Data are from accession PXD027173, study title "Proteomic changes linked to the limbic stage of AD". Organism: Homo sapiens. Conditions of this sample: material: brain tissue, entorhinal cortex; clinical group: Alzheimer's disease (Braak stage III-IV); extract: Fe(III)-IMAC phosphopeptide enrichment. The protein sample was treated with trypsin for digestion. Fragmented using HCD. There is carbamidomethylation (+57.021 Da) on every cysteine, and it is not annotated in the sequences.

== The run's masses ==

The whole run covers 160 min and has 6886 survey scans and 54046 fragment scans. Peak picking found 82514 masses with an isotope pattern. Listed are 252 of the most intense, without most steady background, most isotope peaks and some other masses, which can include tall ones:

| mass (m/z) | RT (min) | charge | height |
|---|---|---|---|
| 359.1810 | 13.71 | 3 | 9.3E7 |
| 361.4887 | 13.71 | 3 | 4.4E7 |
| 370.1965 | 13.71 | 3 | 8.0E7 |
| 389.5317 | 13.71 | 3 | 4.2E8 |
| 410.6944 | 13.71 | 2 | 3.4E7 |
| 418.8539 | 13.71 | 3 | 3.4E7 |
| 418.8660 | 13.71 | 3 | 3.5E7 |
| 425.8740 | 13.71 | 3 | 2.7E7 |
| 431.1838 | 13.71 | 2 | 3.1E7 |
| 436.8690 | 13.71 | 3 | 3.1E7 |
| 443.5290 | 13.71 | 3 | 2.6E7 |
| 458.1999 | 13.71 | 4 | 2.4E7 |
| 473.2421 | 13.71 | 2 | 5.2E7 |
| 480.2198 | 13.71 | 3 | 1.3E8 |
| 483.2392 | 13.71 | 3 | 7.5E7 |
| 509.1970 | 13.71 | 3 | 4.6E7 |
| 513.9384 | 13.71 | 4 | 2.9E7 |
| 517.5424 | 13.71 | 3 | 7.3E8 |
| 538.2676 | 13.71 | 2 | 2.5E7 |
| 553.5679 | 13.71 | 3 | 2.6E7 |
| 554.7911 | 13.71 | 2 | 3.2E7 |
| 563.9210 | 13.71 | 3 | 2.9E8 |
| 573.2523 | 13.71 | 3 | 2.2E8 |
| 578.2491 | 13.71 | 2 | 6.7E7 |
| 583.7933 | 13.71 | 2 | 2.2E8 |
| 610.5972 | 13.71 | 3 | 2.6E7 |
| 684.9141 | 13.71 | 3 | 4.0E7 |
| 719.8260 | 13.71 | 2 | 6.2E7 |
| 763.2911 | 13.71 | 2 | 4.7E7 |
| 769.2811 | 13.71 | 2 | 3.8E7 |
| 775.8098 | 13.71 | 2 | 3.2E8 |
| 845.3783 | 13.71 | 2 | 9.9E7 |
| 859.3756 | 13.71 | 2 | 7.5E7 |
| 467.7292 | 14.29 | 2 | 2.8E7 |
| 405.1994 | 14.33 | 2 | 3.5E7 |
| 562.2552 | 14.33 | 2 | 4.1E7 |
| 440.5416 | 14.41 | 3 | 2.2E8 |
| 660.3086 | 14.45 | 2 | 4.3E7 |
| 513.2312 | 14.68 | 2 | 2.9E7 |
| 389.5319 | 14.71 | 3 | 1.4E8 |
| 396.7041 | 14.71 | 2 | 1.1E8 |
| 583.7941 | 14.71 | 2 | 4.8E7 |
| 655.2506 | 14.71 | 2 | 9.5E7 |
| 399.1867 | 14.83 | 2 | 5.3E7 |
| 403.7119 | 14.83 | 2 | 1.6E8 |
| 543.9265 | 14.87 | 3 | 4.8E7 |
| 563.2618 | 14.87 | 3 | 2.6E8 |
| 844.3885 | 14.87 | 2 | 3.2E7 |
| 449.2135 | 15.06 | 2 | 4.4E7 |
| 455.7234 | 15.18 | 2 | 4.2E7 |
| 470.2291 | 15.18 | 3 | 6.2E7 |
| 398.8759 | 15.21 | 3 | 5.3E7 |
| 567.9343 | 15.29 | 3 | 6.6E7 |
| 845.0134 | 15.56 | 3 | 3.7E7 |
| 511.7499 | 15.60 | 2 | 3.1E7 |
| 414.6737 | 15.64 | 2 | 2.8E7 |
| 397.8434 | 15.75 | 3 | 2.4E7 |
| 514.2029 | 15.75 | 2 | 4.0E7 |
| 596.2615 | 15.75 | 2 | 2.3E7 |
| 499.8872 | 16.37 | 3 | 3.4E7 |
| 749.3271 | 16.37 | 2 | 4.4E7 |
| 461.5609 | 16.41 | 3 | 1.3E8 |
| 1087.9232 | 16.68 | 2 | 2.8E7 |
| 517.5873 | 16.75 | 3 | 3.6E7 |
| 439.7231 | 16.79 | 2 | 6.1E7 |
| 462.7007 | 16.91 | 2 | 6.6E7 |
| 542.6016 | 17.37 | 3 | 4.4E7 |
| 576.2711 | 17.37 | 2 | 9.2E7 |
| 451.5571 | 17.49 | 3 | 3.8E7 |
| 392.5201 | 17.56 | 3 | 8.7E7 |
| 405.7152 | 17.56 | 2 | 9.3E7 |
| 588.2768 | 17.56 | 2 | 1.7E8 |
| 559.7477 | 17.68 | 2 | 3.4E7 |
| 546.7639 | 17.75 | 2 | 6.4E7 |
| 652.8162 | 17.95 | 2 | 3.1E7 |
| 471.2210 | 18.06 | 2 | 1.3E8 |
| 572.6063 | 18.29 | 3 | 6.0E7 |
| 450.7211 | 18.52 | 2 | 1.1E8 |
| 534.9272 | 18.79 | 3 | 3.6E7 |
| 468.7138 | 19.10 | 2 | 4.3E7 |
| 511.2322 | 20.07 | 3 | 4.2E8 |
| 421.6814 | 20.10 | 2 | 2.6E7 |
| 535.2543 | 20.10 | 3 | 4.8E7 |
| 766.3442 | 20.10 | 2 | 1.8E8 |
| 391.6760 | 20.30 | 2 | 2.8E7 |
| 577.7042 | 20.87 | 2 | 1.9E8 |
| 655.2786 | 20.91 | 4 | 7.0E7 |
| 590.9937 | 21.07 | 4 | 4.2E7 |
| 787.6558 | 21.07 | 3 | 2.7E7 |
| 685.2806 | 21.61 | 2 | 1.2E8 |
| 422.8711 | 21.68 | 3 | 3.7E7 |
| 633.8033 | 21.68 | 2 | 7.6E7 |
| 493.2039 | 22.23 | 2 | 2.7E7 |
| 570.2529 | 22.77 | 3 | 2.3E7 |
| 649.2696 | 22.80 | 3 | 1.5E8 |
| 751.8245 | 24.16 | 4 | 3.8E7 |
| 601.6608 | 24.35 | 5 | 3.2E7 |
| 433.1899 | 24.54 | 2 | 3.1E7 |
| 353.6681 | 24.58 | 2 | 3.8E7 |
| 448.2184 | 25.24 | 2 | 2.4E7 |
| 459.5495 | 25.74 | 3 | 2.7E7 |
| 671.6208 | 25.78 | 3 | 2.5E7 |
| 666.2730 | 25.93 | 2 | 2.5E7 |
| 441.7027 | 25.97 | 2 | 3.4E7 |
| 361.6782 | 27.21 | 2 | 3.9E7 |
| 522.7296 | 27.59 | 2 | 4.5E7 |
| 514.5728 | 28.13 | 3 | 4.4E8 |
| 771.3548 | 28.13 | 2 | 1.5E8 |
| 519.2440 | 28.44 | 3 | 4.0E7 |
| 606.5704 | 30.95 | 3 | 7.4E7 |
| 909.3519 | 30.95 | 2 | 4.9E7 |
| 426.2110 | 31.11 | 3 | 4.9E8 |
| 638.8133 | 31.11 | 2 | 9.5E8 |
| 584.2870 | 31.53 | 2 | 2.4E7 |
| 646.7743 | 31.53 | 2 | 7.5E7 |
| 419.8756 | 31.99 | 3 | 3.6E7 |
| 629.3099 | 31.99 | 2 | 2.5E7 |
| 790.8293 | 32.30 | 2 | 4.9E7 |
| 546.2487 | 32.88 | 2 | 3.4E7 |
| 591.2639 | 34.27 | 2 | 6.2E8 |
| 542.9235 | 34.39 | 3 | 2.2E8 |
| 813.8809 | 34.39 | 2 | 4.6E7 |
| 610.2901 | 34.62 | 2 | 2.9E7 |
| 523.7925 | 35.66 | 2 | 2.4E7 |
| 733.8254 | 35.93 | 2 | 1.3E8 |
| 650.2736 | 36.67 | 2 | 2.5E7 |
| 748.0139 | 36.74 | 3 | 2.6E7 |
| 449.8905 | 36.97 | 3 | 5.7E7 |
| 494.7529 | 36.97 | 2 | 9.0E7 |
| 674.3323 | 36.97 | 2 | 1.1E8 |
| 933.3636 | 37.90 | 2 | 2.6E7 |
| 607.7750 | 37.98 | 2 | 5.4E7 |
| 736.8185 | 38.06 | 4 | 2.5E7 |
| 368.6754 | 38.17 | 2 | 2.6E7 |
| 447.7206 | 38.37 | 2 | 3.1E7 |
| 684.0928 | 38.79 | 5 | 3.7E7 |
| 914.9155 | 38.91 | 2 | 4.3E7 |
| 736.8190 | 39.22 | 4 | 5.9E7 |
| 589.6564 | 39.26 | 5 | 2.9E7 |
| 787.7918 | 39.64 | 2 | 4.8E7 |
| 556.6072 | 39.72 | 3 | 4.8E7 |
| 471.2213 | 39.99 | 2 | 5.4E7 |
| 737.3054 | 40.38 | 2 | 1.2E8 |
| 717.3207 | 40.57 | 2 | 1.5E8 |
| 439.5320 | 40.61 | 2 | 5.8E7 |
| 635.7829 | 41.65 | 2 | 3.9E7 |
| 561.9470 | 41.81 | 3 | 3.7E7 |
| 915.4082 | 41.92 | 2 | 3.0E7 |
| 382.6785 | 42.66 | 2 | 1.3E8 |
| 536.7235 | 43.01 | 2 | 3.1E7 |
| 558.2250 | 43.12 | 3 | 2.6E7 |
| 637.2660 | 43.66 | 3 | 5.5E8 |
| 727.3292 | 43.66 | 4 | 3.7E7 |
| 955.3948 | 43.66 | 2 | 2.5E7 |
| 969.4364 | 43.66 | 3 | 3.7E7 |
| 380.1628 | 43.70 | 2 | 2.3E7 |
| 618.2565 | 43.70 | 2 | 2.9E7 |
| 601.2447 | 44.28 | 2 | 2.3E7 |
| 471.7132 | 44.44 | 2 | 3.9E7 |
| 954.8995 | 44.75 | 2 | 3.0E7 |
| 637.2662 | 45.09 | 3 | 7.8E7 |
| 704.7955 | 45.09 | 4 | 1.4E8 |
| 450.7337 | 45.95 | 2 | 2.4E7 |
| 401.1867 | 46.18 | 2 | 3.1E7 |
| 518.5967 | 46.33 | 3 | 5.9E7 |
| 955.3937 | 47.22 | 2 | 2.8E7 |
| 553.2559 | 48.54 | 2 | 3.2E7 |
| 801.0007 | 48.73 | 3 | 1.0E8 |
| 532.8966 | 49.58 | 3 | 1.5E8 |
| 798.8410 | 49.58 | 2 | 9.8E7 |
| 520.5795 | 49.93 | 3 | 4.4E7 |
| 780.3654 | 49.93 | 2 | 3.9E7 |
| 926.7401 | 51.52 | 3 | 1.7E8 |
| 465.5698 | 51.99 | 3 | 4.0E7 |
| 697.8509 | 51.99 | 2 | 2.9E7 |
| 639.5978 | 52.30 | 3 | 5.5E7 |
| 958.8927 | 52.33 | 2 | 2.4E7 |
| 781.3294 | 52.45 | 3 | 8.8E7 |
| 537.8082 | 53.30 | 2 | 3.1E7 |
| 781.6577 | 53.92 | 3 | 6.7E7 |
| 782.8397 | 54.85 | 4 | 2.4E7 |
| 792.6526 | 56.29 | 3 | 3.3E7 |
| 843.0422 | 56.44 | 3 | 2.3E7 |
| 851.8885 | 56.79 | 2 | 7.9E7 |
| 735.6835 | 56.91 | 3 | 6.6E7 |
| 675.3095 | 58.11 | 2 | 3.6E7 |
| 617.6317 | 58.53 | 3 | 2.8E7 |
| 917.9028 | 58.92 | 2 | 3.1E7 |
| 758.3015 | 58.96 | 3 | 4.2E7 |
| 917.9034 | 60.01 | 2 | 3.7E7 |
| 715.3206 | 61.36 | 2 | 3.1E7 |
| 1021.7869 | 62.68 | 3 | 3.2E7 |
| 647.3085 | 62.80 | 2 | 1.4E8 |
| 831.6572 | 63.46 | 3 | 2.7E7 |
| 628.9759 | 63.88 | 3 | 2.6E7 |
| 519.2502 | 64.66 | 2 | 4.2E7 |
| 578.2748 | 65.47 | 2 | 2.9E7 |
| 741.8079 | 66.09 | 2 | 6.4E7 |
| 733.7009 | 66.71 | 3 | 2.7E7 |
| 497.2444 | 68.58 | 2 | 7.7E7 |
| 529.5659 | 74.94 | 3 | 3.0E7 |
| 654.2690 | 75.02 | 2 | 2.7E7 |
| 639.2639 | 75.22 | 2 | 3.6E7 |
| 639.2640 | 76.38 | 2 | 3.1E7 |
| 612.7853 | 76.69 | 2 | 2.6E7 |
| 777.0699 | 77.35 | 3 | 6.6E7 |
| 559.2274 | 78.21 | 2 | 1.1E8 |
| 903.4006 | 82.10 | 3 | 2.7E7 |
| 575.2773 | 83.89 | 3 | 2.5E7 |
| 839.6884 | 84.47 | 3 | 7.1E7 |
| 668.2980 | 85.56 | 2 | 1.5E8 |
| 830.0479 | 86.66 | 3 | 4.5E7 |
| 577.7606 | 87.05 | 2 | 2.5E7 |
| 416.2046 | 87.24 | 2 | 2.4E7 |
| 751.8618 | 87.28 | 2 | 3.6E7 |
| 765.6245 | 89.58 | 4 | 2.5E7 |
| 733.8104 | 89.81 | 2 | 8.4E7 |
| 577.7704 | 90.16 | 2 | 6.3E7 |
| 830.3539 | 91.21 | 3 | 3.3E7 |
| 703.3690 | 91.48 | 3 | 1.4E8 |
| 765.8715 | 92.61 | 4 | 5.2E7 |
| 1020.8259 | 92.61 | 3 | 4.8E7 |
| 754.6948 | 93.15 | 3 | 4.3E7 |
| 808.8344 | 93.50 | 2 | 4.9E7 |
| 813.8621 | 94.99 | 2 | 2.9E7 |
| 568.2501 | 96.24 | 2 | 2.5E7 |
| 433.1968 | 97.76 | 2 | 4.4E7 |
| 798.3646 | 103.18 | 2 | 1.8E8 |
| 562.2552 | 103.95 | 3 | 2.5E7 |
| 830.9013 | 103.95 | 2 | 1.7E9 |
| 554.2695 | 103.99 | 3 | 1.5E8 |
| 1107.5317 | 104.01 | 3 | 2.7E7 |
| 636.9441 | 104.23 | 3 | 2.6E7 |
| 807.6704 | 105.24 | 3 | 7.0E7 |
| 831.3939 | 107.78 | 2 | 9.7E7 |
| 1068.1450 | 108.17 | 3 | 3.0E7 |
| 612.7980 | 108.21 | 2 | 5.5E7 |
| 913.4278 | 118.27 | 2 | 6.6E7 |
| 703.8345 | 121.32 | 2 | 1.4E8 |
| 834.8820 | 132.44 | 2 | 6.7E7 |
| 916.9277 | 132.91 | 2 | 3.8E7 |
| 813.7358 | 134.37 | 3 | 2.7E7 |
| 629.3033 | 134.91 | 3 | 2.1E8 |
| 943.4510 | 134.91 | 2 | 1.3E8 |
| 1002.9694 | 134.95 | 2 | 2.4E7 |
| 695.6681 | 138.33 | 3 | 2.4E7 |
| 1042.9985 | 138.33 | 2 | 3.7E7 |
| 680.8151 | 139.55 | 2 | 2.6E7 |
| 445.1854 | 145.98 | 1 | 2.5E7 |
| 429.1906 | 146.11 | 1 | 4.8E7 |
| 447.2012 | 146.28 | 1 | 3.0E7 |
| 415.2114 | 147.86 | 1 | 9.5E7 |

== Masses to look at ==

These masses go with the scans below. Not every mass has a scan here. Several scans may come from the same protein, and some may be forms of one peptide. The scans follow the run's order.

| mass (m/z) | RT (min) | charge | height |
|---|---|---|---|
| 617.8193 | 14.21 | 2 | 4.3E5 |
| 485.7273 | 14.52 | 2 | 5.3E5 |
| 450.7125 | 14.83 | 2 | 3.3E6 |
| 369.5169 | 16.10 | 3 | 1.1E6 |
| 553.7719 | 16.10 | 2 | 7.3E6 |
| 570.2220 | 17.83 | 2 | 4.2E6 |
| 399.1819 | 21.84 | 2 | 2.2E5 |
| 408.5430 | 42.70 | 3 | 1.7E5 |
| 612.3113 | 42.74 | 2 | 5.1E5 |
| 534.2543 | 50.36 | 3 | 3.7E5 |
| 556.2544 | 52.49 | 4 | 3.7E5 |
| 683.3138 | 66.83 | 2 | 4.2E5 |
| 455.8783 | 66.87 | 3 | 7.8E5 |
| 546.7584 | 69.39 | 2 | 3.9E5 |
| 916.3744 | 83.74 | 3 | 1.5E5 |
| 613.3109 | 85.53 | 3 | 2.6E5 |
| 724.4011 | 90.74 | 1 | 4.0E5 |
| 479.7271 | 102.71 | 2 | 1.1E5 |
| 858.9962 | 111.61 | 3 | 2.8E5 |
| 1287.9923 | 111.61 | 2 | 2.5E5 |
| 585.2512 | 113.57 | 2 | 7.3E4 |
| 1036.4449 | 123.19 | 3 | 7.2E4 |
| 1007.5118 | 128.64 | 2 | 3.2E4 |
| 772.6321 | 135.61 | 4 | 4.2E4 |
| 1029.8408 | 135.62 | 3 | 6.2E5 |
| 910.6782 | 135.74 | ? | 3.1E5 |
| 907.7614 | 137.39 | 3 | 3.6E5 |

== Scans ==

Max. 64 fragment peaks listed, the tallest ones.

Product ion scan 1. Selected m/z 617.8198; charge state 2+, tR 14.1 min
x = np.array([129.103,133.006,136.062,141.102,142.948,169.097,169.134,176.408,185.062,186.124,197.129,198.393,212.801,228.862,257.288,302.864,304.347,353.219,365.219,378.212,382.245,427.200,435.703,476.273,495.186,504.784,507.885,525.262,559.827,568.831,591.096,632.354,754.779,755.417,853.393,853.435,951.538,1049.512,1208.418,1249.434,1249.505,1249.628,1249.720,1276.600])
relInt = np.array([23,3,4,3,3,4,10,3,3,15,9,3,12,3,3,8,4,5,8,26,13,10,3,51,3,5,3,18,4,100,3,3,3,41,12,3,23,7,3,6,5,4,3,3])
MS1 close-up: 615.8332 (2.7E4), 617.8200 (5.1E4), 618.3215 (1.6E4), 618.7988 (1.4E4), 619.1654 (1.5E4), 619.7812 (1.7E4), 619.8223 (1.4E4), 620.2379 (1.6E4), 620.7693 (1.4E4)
Fragment ions:
853.39: y7
427.20: y7^2+
1049.51: y9 +PV
525.26: y9^2+
186.12: b2 +GK
382.25: b4 +PV
129.10: y1-H2O
755.42: y7-H3PO4
378.21: y7-H3PO4^2+
951.54: y9-H3PO4
476.27: y9-H3PO4^2+
169.10: b2-NH3
365.22: b4-NH3
568.83: prec-H3PO4^2+
169.13: int PV-CO
197.13: int PV
Peptide matches:
#1 GKPVPTQGS(ph)RK (confidence 0.40)
#2 GKPVPT(ph)QGSRK (confidence 0.20)
These differ only in where the modification sits.

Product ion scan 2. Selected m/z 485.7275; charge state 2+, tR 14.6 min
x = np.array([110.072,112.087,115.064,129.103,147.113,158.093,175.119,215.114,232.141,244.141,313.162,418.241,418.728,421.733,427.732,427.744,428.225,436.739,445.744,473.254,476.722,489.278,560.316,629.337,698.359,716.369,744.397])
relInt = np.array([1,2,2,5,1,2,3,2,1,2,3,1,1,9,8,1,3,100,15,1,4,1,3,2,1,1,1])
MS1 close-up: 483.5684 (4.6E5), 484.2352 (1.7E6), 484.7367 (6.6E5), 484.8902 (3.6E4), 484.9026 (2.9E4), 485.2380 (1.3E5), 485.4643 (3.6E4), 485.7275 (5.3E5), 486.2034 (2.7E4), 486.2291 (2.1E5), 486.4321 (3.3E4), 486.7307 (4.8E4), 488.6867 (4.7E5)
Fragment ions:
175.12: y1 +R
232.14: y2 +G
418.24: y4 +SV
489.28: y5 +A
560.32: y6 +A
244.14: b2 +RS
158.09: y1-NH3
215.11: y2-NH3
629.34: y7-H3PO4
716.37: y8-H3PO4
313.16: b3-H3PO4
698.36: b8-H3PO4
436.74: prec-H3PO4^2+
476.72: prec-H2O^2+
112.09: immonium R-NH3
Peptide matches:
#1 RSS(ph)AASVGR (confidence 0.95)

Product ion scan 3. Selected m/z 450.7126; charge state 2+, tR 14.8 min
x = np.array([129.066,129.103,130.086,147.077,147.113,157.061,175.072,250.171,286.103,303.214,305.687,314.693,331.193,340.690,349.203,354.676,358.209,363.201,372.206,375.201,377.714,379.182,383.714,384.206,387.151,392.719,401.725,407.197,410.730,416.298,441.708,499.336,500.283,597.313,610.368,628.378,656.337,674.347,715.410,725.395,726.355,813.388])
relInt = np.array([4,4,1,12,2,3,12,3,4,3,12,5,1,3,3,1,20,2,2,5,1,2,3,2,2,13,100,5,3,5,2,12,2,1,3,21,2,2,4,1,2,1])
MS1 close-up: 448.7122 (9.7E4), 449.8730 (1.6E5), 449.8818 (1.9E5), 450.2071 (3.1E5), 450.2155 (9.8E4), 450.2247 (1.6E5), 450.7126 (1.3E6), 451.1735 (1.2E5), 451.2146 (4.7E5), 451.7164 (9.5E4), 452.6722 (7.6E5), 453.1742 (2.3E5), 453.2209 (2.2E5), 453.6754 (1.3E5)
Fragment ions:
147.11: y1 +K
303.21: y2 +R
416.30: y3 +L
597.31: y4 +T(ph)
726.36: y5 +E
813.39: y6 +S
407.20: y6^2+
175.07: b2 +SS
129.10: y1-H2O
130.09: y1-NH3
499.34: y4-H3PO4
250.17: y4-H3PO4^2+
628.38: y5-H3PO4
314.69: y5-H3PO4^2+
354.68: y5-H2O^2+
715.41: y6-H3PO4
358.21: y6-H3PO4^2+
157.06: b2-H2O
286.10: b3-H2O
387.15: b4-H3PO4
656.34: b6-H3PO4
147.08: a2
401.73: prec-H3PO4^2+
441.71: prec-H2O^2+
Peptide matches:
#1 SSET(ph)LRK (confidence 0.99)

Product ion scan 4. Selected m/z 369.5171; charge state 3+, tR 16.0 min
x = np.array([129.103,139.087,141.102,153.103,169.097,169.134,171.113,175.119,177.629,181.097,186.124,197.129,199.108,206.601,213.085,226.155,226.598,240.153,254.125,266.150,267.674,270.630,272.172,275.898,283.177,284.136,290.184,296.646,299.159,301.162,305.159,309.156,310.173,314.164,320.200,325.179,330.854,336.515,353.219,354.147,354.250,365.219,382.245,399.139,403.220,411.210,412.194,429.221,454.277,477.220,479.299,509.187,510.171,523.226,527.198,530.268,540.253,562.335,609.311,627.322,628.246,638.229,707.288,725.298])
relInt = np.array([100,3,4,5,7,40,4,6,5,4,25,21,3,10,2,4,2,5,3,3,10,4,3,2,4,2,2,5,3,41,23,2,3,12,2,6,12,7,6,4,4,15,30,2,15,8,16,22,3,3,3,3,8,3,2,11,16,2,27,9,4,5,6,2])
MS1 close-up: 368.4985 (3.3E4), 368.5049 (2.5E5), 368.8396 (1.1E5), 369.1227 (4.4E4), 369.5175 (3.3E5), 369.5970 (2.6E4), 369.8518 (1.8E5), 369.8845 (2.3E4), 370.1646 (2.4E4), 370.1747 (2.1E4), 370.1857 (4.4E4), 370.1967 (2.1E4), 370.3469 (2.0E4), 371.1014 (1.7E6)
Fragment ions:
175.12: y1 +R
399.14: y3 +GS(ph)
527.20: y4 +Q
628.25: y5 +T
725.30: y6 +P
186.12: b2 +GK
283.18: b3 +P
382.25: b4 +V
479.30: b5 +P
240.15: b5^2+
301.16: y3-H3PO4
429.22: y4-H3PO4
509.19: y4-H2O
510.17: y4-NH3
530.27: y5-H3PO4
627.32: y6-H3PO4
707.29: y6-H2O
314.16: y6-H3PO4^2+
354.15: y6-H2O^2+
169.10: b2-NH3
266.15: b3-NH3
365.22: b4-NH3
562.34: b6-H2O
354.25: a4
Peptide matches:
#1 GKPVPTQGS(ph)R (confidence 0.99)

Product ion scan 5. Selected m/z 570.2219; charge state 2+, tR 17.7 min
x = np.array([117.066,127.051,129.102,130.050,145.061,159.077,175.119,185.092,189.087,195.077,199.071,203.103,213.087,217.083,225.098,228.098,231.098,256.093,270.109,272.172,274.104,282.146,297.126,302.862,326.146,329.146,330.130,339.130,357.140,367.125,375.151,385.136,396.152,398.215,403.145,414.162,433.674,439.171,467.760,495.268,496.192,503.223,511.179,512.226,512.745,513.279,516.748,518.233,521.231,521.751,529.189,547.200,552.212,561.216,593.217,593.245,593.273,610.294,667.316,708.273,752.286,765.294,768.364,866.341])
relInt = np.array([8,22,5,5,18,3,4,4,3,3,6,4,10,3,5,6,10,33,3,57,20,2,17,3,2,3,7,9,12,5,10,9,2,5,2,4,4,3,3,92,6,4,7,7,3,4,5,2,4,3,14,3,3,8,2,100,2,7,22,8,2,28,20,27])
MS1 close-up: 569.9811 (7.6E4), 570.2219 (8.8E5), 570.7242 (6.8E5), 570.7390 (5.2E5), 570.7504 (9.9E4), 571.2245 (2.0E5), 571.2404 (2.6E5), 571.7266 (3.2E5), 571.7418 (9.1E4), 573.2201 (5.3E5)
Fragment ions:
175.12: y1 +R
272.17: y2 +P
439.17: y3 +S(ph)
496.19: y4 +G
593.25: y5 +P
297.13: y5^2+
708.27: y6 +D
765.29: y7 +G
866.34: y8 +T
433.67: y8^2+
145.06: b2 +GS
274.10: b3 +E
375.15: b4 +T
547.20: b6 +GD
398.22: y4-H3PO4
495.27: y5-H3PO4
610.29: y6-H3PO4
667.32: y7-H3PO4
768.36: y8-H3PO4
127.05: b2-H2O
256.09: b3-H2O
357.14: b4-H2O
414.16: b5-H2O
529.19: b6-H2O
117.07: a2
521.23: prec-H3PO4^2+
561.22: prec-H2O^2+
159.08: int TG
185.09: int DP-CO
189.09: int SE-CO
199.07: int SE-H2O
203.10: int ET-CO
213.09: int DP
217.08: int SE
231.10: int ET
270.11: int GDP
403.15: int ETGD
Peptide matches:
#1 GSETGDPGS(ph)PR (confidence 0.99)

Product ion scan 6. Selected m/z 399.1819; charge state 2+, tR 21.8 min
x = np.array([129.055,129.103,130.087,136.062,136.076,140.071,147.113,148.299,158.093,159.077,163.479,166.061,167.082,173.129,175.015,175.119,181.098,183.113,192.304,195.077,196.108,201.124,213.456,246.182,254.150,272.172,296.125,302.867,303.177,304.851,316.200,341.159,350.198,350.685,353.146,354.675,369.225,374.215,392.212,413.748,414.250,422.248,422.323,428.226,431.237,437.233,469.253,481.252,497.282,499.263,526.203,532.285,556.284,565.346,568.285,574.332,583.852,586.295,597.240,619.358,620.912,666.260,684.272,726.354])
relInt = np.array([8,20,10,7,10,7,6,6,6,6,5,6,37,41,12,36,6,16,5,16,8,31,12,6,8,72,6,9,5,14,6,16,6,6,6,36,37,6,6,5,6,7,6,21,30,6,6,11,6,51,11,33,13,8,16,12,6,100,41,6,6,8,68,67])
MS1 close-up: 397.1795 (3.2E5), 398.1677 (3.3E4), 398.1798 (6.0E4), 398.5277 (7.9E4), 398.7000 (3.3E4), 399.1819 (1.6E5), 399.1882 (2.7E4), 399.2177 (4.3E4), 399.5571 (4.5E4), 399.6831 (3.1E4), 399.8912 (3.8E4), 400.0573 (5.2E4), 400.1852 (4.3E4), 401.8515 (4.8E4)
Fragment ions:
175.12: y1 +R
272.17: y2 +P
526.20: y4 +SS(ph)
597.24: y5 +A
684.27: y6 +S
201.12: b2 +LS
158.09: y1-NH3
428.23: y4-H3PO4
499.26: y5-H3PO4
586.30: y6-H3PO4
666.26: y6-H2O
183.11: b2-H2O
254.15: b3-H2O
173.13: a2
159.08: int SA
Peptide matches:
#1 LSASS(ph)PR (confidence 0.65)
#2 ISAS(ph)SPR (confidence 0.25)
#3 LSAS(ph)SPR (confidence 0.05)

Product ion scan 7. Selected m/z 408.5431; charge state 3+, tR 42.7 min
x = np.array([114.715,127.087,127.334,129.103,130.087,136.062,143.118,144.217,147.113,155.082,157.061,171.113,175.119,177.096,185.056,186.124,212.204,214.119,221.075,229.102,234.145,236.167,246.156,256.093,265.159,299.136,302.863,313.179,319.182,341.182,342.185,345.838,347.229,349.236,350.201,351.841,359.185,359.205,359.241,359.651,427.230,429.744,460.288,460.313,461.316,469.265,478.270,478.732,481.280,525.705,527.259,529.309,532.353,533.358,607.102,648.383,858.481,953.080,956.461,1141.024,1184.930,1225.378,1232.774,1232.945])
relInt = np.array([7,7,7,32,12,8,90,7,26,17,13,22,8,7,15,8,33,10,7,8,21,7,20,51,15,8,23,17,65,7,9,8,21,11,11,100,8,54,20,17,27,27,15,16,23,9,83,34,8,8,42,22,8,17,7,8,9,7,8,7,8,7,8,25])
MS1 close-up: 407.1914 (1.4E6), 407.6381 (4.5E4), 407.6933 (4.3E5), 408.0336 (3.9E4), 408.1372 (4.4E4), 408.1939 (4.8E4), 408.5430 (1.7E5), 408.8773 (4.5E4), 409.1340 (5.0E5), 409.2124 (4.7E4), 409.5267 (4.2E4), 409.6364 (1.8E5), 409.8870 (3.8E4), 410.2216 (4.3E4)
Fragment ions:
175.12: y1 +R
246.16: y2 +A
359.24: y3 +L
460.29: y4 +T
956.46: y9
478.73: y9^2+
527.26: y10^2+ +P
351.84: y10^3+
171.11: b2 +GL
529.31: y5-H3PO4
265.16: y5-H3PO4^2+
858.48: y9-H3PO4
429.74: y9-H3PO4^2+
478.27: y10-H3PO4^2+
143.12: a2
299.14: int PGSG
427.23: int PGSGK
Peptide matches:
#1 GLPGSGKS(ph)TLAR (confidence 0.90)
#2 GLPGS(ph)GKSTLAR (confidence 0.05)
These differ only in where the modification sits.

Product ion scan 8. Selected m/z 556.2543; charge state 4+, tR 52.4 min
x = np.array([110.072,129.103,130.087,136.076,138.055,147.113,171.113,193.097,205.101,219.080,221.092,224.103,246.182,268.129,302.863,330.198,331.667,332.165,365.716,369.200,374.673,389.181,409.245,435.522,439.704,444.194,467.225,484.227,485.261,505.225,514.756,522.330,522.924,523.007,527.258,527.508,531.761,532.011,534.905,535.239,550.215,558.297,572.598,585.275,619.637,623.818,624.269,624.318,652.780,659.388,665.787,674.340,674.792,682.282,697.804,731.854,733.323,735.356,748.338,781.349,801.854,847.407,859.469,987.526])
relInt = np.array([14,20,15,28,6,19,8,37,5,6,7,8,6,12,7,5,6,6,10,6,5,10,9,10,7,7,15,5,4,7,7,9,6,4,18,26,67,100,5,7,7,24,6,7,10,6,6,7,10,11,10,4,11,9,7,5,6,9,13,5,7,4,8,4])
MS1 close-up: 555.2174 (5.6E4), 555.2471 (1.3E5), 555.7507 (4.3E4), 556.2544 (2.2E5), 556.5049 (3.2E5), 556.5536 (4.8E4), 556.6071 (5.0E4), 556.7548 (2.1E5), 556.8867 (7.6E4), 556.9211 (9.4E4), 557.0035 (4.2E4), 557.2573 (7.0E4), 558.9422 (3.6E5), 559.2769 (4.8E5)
Fragment ions:
147.11: y1 +K
246.18: y2 +V
409.25: y3 +Y
522.33: y4 +I
659.39: y5 +H
330.20: y5^2+
365.72: y6^2+ +A
859.47: y7 +E
987.53: y8 +Q
558.30: y10^2+ +GA
623.82: y11^2+ +M
674.34: y12^2+ +T
731.85: y13^2+ +N(deam)
619.64: y16^3+ +HEK
129.10: y1-H2O
130.09: y1-NH3
485.26: y8-H2O^2+
268.13: b3-H3PO4
331.67: b6-H3PO4^2+
389.18: b7-H3PO4^2+
439.70: b8-H3PO4^2+
505.23: b9-H3PO4^2+
697.80: b13-H3PO4^2+
733.32: b14-H3PO4^2+
801.85: b15-H3PO4^2+
531.76: prec-H3PO4^4+
110.07: immonium H
136.08: immonium Y
532.01: prec-H3PO4^4+ isotope
624.32: y11^2+ isotope
Peptide matches:
#1 SPT(ph)HEKN(deam)TMGAQEAHIYVK (confidence 0.90)

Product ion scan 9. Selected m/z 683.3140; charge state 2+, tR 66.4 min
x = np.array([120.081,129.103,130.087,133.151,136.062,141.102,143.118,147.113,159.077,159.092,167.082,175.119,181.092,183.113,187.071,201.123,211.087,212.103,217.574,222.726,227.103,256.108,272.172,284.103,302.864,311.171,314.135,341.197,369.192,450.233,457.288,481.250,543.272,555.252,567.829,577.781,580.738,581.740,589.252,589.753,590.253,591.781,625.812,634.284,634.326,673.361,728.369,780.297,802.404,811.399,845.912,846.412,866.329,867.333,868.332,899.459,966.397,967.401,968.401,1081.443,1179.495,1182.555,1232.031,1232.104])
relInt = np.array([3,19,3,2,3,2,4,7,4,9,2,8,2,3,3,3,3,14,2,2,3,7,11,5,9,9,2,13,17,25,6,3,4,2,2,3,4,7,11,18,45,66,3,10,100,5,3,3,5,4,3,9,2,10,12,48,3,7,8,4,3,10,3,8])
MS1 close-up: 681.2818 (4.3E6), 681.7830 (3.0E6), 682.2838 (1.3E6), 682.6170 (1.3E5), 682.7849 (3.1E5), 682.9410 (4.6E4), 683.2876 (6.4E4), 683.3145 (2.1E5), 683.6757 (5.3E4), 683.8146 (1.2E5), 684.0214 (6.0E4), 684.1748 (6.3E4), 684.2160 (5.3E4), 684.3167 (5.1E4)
Fragment ions:
175.12: y1 +R
272.17: y2 +P
457.29: y4 +GK
673.36: y6 +SE
802.40: y7 +E
899.46: y8 +P
450.23: y8^2+
543.27: y9^2+ +W
780.30: b6
577.78: y10-H3PO4^2+
183.11: b2-H3PO4
369.19: b3-H3PO4
634.33: prec-H3PO4^2+
314.14: int PES
159.09: immonium W
Peptide matches:
#1 LS(ph)WPESEGKPR (confidence 0.99)

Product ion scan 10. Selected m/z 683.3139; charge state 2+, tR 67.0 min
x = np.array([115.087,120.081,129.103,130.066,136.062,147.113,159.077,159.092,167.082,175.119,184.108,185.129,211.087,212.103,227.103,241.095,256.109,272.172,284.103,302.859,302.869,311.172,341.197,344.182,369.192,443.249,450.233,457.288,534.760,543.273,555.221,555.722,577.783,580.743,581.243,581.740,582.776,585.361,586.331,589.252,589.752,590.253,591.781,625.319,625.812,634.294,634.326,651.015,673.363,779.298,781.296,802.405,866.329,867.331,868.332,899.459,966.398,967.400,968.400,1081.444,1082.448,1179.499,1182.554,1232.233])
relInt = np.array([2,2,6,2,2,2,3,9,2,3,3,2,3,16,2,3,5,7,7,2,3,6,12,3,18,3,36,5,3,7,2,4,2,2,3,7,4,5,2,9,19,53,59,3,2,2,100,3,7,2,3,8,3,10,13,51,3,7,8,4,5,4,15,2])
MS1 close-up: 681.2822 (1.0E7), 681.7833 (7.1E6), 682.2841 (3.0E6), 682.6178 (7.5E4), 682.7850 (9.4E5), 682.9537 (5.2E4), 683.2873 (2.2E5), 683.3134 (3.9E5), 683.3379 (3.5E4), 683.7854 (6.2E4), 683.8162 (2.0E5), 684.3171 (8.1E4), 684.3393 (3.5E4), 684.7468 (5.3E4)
The same precursor as scan 9. The peaks in common include that scan's y1, y2, y4, y6, y7, y8, y8^2+ and y9^2+.
Fragment ions:
175.12: y1 +R
272.17: y2 +P
457.29: y4 +GK
586.33: y5 +E
673.36: y6 +S
802.41: y7 +E
899.46: y8 +P
450.23: y8^2+
543.27: y9^2+ +W
534.76: y9-NH3^2+
577.78: y10-H3PO4^2+
369.19: b3-H3PO4
634.33: prec-H3PO4^2+
227.10: int PE
159.09: immonium W
Peptide matches:
#1 LS(ph)WPESEGKPR (confidence 0.99)

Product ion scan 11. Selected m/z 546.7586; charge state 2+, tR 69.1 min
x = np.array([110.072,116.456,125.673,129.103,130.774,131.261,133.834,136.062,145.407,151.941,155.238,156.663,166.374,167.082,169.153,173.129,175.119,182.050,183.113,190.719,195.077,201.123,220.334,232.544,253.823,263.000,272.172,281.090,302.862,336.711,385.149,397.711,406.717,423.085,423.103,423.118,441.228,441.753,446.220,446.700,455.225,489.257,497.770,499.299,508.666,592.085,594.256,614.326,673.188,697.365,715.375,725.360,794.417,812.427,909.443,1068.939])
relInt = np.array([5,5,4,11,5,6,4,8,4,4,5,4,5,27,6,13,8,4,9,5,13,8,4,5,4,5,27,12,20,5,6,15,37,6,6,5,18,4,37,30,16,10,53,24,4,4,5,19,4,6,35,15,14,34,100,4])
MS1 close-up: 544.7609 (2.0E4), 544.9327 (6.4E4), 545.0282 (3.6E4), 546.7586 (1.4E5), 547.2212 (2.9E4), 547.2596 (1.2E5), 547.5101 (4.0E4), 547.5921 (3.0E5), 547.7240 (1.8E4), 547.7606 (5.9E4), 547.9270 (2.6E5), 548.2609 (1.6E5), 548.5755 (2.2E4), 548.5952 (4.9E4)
Fragment ions:
175.12: y1 +R
272.17: y2 +P
499.30: y4 +NL
614.33: y5 +D
715.38: y6 +T
812.43: y7 +P
406.72: y7^2+
281.09: b2 +LS(ph)
697.37: y6-H2O
794.42: y7-H2O
397.71: y7-H2O^2+
441.23: y8-H3PO4^2+
183.11: b2-H3PO4
497.77: prec-H3PO4^2+
Peptide matches:
#1 LS(ph)PTDNLPR (confidence 0.99)

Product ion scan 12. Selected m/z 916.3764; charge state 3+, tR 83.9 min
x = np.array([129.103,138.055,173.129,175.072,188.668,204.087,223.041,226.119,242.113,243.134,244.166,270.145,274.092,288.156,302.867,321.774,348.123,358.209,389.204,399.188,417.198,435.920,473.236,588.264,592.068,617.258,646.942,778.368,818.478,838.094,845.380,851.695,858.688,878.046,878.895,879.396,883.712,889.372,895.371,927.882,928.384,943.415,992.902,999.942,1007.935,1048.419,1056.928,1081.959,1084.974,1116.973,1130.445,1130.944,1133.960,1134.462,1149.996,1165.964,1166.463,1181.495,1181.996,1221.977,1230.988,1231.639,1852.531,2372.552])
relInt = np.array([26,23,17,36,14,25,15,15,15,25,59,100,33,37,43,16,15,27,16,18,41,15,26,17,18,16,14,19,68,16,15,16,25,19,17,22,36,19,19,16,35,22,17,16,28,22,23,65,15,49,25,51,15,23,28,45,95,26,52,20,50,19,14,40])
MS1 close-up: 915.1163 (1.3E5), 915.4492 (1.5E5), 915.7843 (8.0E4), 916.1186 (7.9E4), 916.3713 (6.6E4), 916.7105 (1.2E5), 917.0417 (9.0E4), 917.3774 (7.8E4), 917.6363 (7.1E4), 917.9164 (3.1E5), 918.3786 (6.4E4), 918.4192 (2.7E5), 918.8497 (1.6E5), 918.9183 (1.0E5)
Fragment ions:
244.17: y2 +PK
358.21: y3 +N
473.24: y4 +D
588.26: y5 +D
927.88: y15^2+
1056.93: y17^2+ +EE
1130.45: y18^2+ +M(ox)
1165.96: y19^2+ +A
175.07: b2 +SS
288.16: b3 +I
417.20: b4 +E
129.10: y1-H2O
878.90: y15-H3PO4^2+
943.42: y16-H3PO4^2+
1007.94: y17-H3PO4^2+
1048.42: y17-NH3^2+
1116.97: y19-H3PO4^2+
1133.96: y19-CH4SO^2+
1181.50: y20-H3PO4^2+
1221.98: y20-NH3^2+
270.15: b3-H2O
399.19: b4-H2O
617.26: b6-H2O
389.20: a4
883.71: prec-H3PO4^3+
348.12: int EAM(ox)
879.40: y15-H3PO4^2+ isotope
928.38: y15^2+ isotope
1130.94: y18^2+ isotope
1134.46: y19-CH4SO^2+ isotope
1166.46: y19^2+ isotope
1182.00: y20-H3PO4^2+ isotope
Peptide matches:
#1 SSIEAM(ox)EESDRPCEIS(ph)EIDDNPK (confidence 0.90)
#2 SSIEAM(ox)EES(ph)DRPCEISEIDDNPK (confidence 0.10)
These differ only in where the modification sits.

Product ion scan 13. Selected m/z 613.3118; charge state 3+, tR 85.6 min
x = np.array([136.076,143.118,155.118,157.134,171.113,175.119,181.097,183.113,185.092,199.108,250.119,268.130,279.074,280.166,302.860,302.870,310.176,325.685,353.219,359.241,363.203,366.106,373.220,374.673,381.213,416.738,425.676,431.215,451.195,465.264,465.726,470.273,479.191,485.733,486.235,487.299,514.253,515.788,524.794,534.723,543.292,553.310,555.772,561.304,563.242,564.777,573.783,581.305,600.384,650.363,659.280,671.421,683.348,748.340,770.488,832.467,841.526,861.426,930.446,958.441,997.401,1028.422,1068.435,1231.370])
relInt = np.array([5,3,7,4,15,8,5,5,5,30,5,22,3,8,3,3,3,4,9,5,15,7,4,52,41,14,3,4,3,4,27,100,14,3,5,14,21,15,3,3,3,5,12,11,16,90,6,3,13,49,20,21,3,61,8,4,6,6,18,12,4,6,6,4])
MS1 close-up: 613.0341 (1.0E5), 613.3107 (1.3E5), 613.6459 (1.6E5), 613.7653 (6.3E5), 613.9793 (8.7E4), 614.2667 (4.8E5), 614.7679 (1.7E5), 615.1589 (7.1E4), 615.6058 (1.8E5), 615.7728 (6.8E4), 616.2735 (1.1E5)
Fragment ions:
175.12: y1 +R
359.24: y3 +AI
487.30: y4 +Q
600.38: y5 +I
671.42: y6 +A
770.49: y7 +V
841.53: y8 +A
997.40: b8
1068.44: b9 +A
534.72: b9^2+
470.27: y4-NH3
683.35: b6-H3PO4
425.68: b7-H2O^2+
485.73: b9-H3PO4^2+
Peptide matches:
#1 LRTDS(ph)QSEAVAIQAIR (confidence 0.50)
#2 LRTDSQS(ph)EAVAIQAIR (confidence 0.35)
#3 LRT(ph)DSQSEAVAIQAIR (confidence 0.15)
These differ only in where the modification sits.

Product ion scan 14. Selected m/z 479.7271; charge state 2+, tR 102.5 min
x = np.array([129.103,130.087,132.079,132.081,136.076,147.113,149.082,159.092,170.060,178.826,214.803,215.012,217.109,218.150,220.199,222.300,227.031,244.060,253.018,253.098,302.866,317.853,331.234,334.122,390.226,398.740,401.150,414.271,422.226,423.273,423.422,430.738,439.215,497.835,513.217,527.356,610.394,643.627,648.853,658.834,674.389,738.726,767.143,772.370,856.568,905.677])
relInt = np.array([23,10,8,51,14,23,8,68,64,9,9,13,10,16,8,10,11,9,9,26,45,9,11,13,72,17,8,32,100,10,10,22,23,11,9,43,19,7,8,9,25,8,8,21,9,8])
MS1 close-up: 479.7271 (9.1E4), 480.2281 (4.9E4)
Fragment ions:
147.11: y1 +K
218.15: y2 +A
331.23: y3 +L
772.37: y6 +M(ox)LT(ph)
334.12: b2 +WM(ox)
129.10: y1-H2O
130.09: y1-NH3
414.27: y4-H3PO4
527.36: y5-H3PO4
674.39: y6-H3PO4
430.74: prec-H3PO4^2+
159.09: immonium W
Peptide matches:
#1 WM(ox)LT(ph)LAK (confidence 0.99)

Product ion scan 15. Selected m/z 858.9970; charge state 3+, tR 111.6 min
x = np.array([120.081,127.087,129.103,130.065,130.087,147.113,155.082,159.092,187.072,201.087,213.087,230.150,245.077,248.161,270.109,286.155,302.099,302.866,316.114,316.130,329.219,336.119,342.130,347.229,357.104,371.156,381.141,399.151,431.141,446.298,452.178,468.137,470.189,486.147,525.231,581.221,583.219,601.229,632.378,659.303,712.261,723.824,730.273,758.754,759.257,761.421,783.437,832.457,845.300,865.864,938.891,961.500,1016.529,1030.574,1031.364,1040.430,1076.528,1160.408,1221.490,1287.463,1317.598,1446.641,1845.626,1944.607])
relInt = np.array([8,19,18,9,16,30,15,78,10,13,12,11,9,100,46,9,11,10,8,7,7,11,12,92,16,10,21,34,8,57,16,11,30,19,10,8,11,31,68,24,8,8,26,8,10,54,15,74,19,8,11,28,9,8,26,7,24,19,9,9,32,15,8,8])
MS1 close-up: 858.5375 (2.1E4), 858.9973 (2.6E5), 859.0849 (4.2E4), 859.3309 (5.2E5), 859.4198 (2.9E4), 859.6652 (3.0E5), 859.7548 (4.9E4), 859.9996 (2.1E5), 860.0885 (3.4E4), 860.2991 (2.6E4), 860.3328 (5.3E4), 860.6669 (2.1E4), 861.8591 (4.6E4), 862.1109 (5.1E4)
Fragment ions:
147.11: y1 +K
248.16: y2 +T
347.23: y3 +V
446.30: y4 +V
632.38: y5 +W
761.42: y6 +E
832.46: y7 +A
961.50: y8 +E
1076.53: y9 +D
155.08: b2 +GP
270.11: b3 +D
399.15: b4 +E
470.19: b5 +A
601.23: b6 +M
730.27: b7 +E
845.30: b8 +D
1031.36: b10 +GE
1160.41: b11 +E
129.10: y1-H2O
130.09: y1-NH3
230.15: y2-H2O
329.22: y3-H2O
1317.60: y12-H3PO4
659.30: y12-H3PO4^2+
1446.64: y13-H3PO4
723.82: y13-H3PO4^2+
938.89: y17-H3PO4^2+
381.14: b4-H2O
452.18: b5-H2O
583.22: b6-H2O
712.26: b7-H2O
1845.63: b18-H3PO4
127.09: a2
371.16: a4
187.07: int GE
201.09: int EA
213.09: int PD
245.08: int DE
286.16: int WV
302.10: int EDG
316.11: int DEA
316.13: int EW
342.13: int PDE
431.14: int EDGE
159.09: immonium W
Peptide matches:
#1 GPDEAMEDGEEGS(ph)DDEAEWVVTK (confidence 0.99)

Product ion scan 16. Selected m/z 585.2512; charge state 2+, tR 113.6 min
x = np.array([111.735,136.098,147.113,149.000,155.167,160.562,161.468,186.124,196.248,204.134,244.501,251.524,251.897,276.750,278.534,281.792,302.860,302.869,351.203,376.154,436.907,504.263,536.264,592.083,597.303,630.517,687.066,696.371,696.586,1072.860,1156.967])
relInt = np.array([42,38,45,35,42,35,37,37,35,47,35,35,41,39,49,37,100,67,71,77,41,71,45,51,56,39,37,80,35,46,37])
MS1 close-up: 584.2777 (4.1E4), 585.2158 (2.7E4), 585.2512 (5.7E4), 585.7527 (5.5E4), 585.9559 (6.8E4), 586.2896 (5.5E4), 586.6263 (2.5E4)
Fragment ions:
147.11: y1 +K
204.13: y2 +G
351.20: y3 +F
376.15: b3 +M(ox)DL
186.12: y2-H2O
597.30: y5-H3PO4
696.37: y6-H3PO4
536.26: prec-H3PO4^2+
Peptide matches:
#1 M(ox)DLVT(ph)YFGK (confidence 0.99)

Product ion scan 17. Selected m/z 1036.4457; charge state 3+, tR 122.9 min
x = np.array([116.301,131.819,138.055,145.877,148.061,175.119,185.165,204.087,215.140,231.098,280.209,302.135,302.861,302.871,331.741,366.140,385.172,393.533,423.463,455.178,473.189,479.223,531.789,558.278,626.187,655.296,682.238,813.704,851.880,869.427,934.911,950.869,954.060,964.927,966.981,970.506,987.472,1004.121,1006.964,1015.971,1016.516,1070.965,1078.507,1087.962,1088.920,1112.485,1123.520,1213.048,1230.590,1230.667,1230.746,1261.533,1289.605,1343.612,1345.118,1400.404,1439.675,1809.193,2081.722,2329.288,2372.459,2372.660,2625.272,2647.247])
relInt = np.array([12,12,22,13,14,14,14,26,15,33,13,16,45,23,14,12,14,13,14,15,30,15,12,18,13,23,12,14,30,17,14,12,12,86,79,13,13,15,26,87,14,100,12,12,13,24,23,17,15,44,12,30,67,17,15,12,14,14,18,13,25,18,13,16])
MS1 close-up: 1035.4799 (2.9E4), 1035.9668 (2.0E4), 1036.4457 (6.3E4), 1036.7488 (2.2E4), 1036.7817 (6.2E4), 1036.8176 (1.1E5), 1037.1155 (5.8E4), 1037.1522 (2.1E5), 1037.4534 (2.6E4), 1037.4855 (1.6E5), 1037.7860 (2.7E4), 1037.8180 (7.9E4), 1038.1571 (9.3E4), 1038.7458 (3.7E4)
Fragment ions:
175.12: y1 +R
1123.52: y9
851.88: y14^2+
964.93: y16^2+ +PE
1070.97: y18^2+ +PD
1261.53: y21^2+ +SLT(ph)
473.19: b4
1112.49: y19-H3PO4^2+
455.18: b4-H2O
655.30: b6-H2O
869.43: b8-H3PO4
215.14: a2
Peptide matches:
#1 ELDDISLT(ph)PDPEPTHEDPNYLM(ox)ANER (confidence 0.85)

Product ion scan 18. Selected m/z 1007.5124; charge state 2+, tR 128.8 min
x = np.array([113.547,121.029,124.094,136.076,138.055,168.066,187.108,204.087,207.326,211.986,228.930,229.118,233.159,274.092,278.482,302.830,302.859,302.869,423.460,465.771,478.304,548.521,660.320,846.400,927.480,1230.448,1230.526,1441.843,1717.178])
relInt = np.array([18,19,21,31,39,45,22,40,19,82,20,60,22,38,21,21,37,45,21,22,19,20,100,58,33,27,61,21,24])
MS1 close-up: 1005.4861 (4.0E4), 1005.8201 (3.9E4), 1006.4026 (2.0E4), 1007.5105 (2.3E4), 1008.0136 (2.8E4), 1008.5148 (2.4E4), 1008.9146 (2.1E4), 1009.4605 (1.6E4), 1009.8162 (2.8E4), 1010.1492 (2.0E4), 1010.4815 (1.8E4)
Fragment ions:
660.32: y6
846.40: y7 +W
229.12: b2 +VE
927.48: b8
Peptide matches:
#1 VELSEQQLQLWPSDVDK (confidence 0.90)

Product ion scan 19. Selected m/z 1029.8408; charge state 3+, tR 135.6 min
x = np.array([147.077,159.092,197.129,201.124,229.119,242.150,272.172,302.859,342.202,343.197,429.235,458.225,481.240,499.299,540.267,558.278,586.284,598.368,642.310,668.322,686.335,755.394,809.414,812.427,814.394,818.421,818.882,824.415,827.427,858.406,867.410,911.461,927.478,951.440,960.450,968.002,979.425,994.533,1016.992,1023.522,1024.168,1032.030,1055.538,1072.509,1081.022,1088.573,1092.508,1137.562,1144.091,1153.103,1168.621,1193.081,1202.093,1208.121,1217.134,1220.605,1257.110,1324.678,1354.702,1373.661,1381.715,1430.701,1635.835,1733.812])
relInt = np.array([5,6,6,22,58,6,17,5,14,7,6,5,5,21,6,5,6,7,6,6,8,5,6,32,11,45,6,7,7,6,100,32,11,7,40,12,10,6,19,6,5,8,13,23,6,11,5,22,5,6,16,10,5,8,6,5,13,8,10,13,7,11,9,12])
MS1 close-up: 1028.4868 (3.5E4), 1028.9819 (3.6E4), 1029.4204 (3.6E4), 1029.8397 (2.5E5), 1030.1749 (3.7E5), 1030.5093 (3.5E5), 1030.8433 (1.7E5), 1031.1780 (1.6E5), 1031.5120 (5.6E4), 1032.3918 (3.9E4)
Compared with scan 11, this peptide measures about 1995.00 Da heavier. The peaks in common include that scan's y2, y4 and y7.
Fragment ions:
272.17: y2 +PR
499.30: y4 +NL
812.43: y7 +PTD
979.43: y8 +S(ph)
1092.51: y9 +L
1220.61: y10 +K
668.32: y11^2+ +D
818.88: y14^2+ +SDV
1733.81: y15 +P
867.41: y15^2+
960.45: y16^2+ +W
1016.99: y17^2+ +L
1081.02: y18^2+ +Q
1137.56: y19^2+ +L
1373.66: y23^2+
229.12: b2 +VE
342.20: b3 +L
429.24: b4 +S
558.28: b5 +E
686.34: b6 +Q
814.39: b7 +Q
927.48: b8 +L
1055.54: b9 +Q
1168.62: b10 +L
1354.70: b11 +W
994.53: y9-H3PO4
1635.84: y15-H3PO4
818.42: y15-H3PO4^2+
858.41: y15-H2O^2+
911.46: y16-H3PO4^2+
951.44: y16-H2O^2+
968.00: y17-H3PO4^2+
1032.03: y18-H3PO4^2+
1072.51: y18-NH3^2+
1088.57: y19-H3PO4^2+
1193.08: y20-NH3^2+
1257.11: y21-NH3^2+
1324.68: y23-H3PO4^2+
540.27: b5-H2O
201.12: a2
1024.17: prec-NH3^3+
242.15: int QL
343.20: int VDK
458.23: int LSEQ
642.31: int PSDVDK
159.09: immonium W
Peptide matches:
#1 VELSEQQLQLWPSDVDKLS(ph)PTDNLPR (confidence 0.99)

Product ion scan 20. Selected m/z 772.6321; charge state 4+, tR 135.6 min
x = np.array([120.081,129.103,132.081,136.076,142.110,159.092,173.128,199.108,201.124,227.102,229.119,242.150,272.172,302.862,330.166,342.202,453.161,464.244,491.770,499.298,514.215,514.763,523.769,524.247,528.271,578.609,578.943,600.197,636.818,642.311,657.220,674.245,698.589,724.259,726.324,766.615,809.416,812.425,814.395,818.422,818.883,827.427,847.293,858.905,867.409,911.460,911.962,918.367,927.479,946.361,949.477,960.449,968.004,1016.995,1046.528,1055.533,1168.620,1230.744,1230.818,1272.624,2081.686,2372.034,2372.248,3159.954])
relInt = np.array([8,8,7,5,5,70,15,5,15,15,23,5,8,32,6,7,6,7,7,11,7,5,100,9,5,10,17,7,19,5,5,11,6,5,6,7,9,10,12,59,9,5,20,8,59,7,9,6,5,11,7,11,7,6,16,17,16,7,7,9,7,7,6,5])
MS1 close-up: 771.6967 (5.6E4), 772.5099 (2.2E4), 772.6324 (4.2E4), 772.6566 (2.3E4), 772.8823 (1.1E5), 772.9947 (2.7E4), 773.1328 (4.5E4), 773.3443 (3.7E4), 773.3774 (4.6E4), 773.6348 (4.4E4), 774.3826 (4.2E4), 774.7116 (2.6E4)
The same neutral mass as scan 19, in a different charge state and at about the same time. Recurring here: that scan's b10, y2, y4, y7, y14^2+, y15^2+, y16^2+ and y17^2+.
Fragment ions:
272.17: y2 +PR
499.30: y4 +NL
812.43: y7 +PTD
818.88: y14^2+
867.41: y15^2+ +P
578.61: y15^3+
960.45: y16^2+ +W
1017.00: y17^2+ +L
229.12: b2 +VE
342.20: b3 +L
814.40: b7
927.48: b8 +L
1055.53: b9 +Q
1168.62: b10 +L
818.42: y15-H3PO4^2+
911.46: y16-H3PO4^2+
968.00: y17-H3PO4^2+
1046.53: b18-NH3^2+
201.12: a2
199.11: int PT
242.15: int QL
330.17: int ELS
514.22: int PSDVD
642.31: int PSDVDK
159.09: immonium W
578.94: y15^3+ isotope
911.96: y16-H3PO4^2+ isotope
Peptide matches:
#1 VELSEQQLQLWPSDVDKLS(ph)PTDNLPR (confidence 0.75)
#2 VELSEQQLQLWPS(ph)DVDKLSPTDNLPR (confidence 0.15)
These differ only in where the modification sits.

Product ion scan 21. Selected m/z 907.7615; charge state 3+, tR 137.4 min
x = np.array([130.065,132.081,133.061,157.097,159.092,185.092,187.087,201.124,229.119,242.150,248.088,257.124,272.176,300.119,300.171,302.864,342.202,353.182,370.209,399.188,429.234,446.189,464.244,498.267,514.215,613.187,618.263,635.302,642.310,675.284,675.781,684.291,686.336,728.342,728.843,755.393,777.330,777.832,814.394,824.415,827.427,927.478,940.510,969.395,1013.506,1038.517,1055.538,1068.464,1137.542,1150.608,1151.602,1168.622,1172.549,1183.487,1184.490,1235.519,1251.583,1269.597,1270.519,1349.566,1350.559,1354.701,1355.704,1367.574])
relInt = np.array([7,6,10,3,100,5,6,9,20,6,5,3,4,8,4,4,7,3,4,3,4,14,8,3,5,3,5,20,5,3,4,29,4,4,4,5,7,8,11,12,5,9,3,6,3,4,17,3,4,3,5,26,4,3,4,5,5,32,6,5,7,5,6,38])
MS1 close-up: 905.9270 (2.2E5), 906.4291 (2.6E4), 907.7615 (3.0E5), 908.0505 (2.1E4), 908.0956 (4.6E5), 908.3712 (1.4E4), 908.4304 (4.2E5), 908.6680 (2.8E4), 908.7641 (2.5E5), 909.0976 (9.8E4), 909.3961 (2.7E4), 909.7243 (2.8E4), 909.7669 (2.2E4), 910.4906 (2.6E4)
Against scan 19, this peptide measures about 366.24 Da lighter. Recurring here: scan 19's b3, b4, b6, b7, b8, b9, b10 and b11. Moved by the same mass, divided by the ion's charge: that scan's y4 to 133.06 (y1 here), y7 to 446.19 (y4 here), y8 to 613.19 (y5 here), y15 to 1367.57 (y12 here), y15^2+ to 684.29 (y12^2+ here).
Fragment ions:
133.06: y1 +N
248.09: y2 +D
446.19: y4 +PT
613.19: y5 +S(ph)
969.40: y8 +DKL
1068.46: y9 +V
1183.49: y10 +D
1270.52: y11 +S
1367.57: y12 +P
684.29: y12^2+
777.33: y13^2+ +W
229.12: b2 +VE
342.20: b3 +L
429.23: b4 +S
686.34: b6 +EQ
814.39: b7 +Q
927.48: b8 +L
1055.54: b9 +Q
1168.62: b10 +L
1354.70: b11 +W
1172.55: y11-H3PO4
1269.60: y12-H3PO4
1349.57: y12-H2O
1350.56: y12-NH3
635.30: y12-H3PO4^2+
675.28: y12-H2O^2+
675.78: y12-NH3^2+
728.34: y13-H3PO4^2+
1038.52: b9-NH3
1150.61: b10-H2O
1151.60: b10-NH3
201.12: a2
157.10: int PS-CO
185.09: int PS
242.15: int QL
257.12: int QQ
272.18: int LW-CO
300.12: int PSD
300.17: int LW
370.21: int QQL
399.19: int PSDV
498.27: int QQLQ
514.22: int PSDVD
642.31: int PSDVDK
159.09: immonium W
728.84: y13-H3PO4^2+ isotope
777.83: y13^2+ isotope
1184.49: y10 isotope
1355.70: b11 isotope
Peptide matches:
#1 VELSEQQLQLWPSDVDKLS(ph)PTDN (confidence 0.99)

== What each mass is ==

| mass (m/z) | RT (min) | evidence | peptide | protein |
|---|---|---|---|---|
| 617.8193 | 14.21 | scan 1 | GKPVPTQGS(ph)RK (only a guess) | CNP, if the peptide is right |
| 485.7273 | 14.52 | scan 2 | RSS(ph)AASVGR | AGAP2 |
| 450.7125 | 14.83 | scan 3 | SSET(ph)LRK | CNP |
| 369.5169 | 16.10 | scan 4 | GKPVPTQGS(ph)R | CNP |
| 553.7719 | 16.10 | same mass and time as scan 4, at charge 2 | GKPVPTQGS(ph)R | CNP |
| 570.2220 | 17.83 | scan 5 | GSETGDPGS(ph)PR | AGAP2 |
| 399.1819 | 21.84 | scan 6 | LSASS(ph)PR (site uncertain) | AGAP2 (or a close relative) |
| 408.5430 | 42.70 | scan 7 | GLPGSGKS(ph)TLAR (site uncertain) | CNP |
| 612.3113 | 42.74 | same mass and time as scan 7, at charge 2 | GLPGSGKS(ph)TLAR (site uncertain) | CNP |
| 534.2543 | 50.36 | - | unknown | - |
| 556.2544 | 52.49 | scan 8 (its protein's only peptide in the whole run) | SPT(ph)HEKN(deam)TMGAQEAHIYVK | OPALIN (rests on one peptide) |
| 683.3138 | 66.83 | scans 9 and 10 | LS(ph)WPESEGKPR | AGAP2 |
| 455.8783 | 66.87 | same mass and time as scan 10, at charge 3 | LS(ph)WPESEGKPR | AGAP2 |
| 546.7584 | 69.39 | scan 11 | LS(ph)PTDNLPR | CNP |
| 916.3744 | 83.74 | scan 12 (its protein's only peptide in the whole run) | SSIEAM(ox)EESDRPCEIS(ph)EIDDNPK (site uncertain) | OPALIN (rests on one peptide) |
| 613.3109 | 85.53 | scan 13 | LRTDS(ph)QSEAVAIQAIR (site uncertain) | AGAP2 |
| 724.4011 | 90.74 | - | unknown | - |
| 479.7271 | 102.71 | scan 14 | WM(ox)LT(ph)LAK | CNP |
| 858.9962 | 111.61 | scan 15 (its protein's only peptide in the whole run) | GPDEAMEDGEEGS(ph)DDEAEWVVTK | EHD2 (rests on one peptide) |
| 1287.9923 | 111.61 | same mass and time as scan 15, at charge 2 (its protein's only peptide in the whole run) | GPDEAMEDGEEGS(ph)DDEAEWVVTK | EHD2 (rests on one peptide) |
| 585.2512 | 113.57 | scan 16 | M(ox)DLVT(ph)YFGK | CNP |
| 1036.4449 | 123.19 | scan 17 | ELDDISLT(ph)PDPEPTHEDPNYLM(ox)ANER | RUFY3 |
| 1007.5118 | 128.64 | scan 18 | VELSEQQLQLWPSDVDK | CNP |
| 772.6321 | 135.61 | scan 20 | VELSEQQLQLWPSDVDKLS(ph)PTDNLPR (site uncertain) | CNP |
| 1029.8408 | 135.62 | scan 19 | VELSEQQLQLWPSDVDKLS(ph)PTDNLPR | CNP |
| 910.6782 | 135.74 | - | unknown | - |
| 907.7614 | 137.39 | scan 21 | VELSEQQLQLWPSDVDKLS(ph)PTDN | CNP |

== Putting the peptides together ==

- Scans 2, 5, 6, 9, 10 and 13: 5 peptides of Arf-GAP with GTPase, ANK repeat and PH domain-containing protein 2 (AGAP2, Q99490). These scans cover residues 46-56, 210-220, 519-525, 923-938 and 1176-1184 of its 1192 residues. 1 of the peptides could also come from a close relative.
- Scans 3, 4, 7, 11, 14, 16, 18, 19, 20 and 21: 9 peptides of 2',3'-cyclic-nucleotide 3'-phosphodiesterase (CNP, P09543). These scans cover residues 57-68, 198-204, 236-244, 300-325, 380-386 and 401-410 of its 421 residues. Scan 1 may belong here too.
- Scans 8 and 12: 2 peptides of Opalin (OPALIN, Q96PE5). These scans cover residues 58-80 and 88-106 of its 141 residues.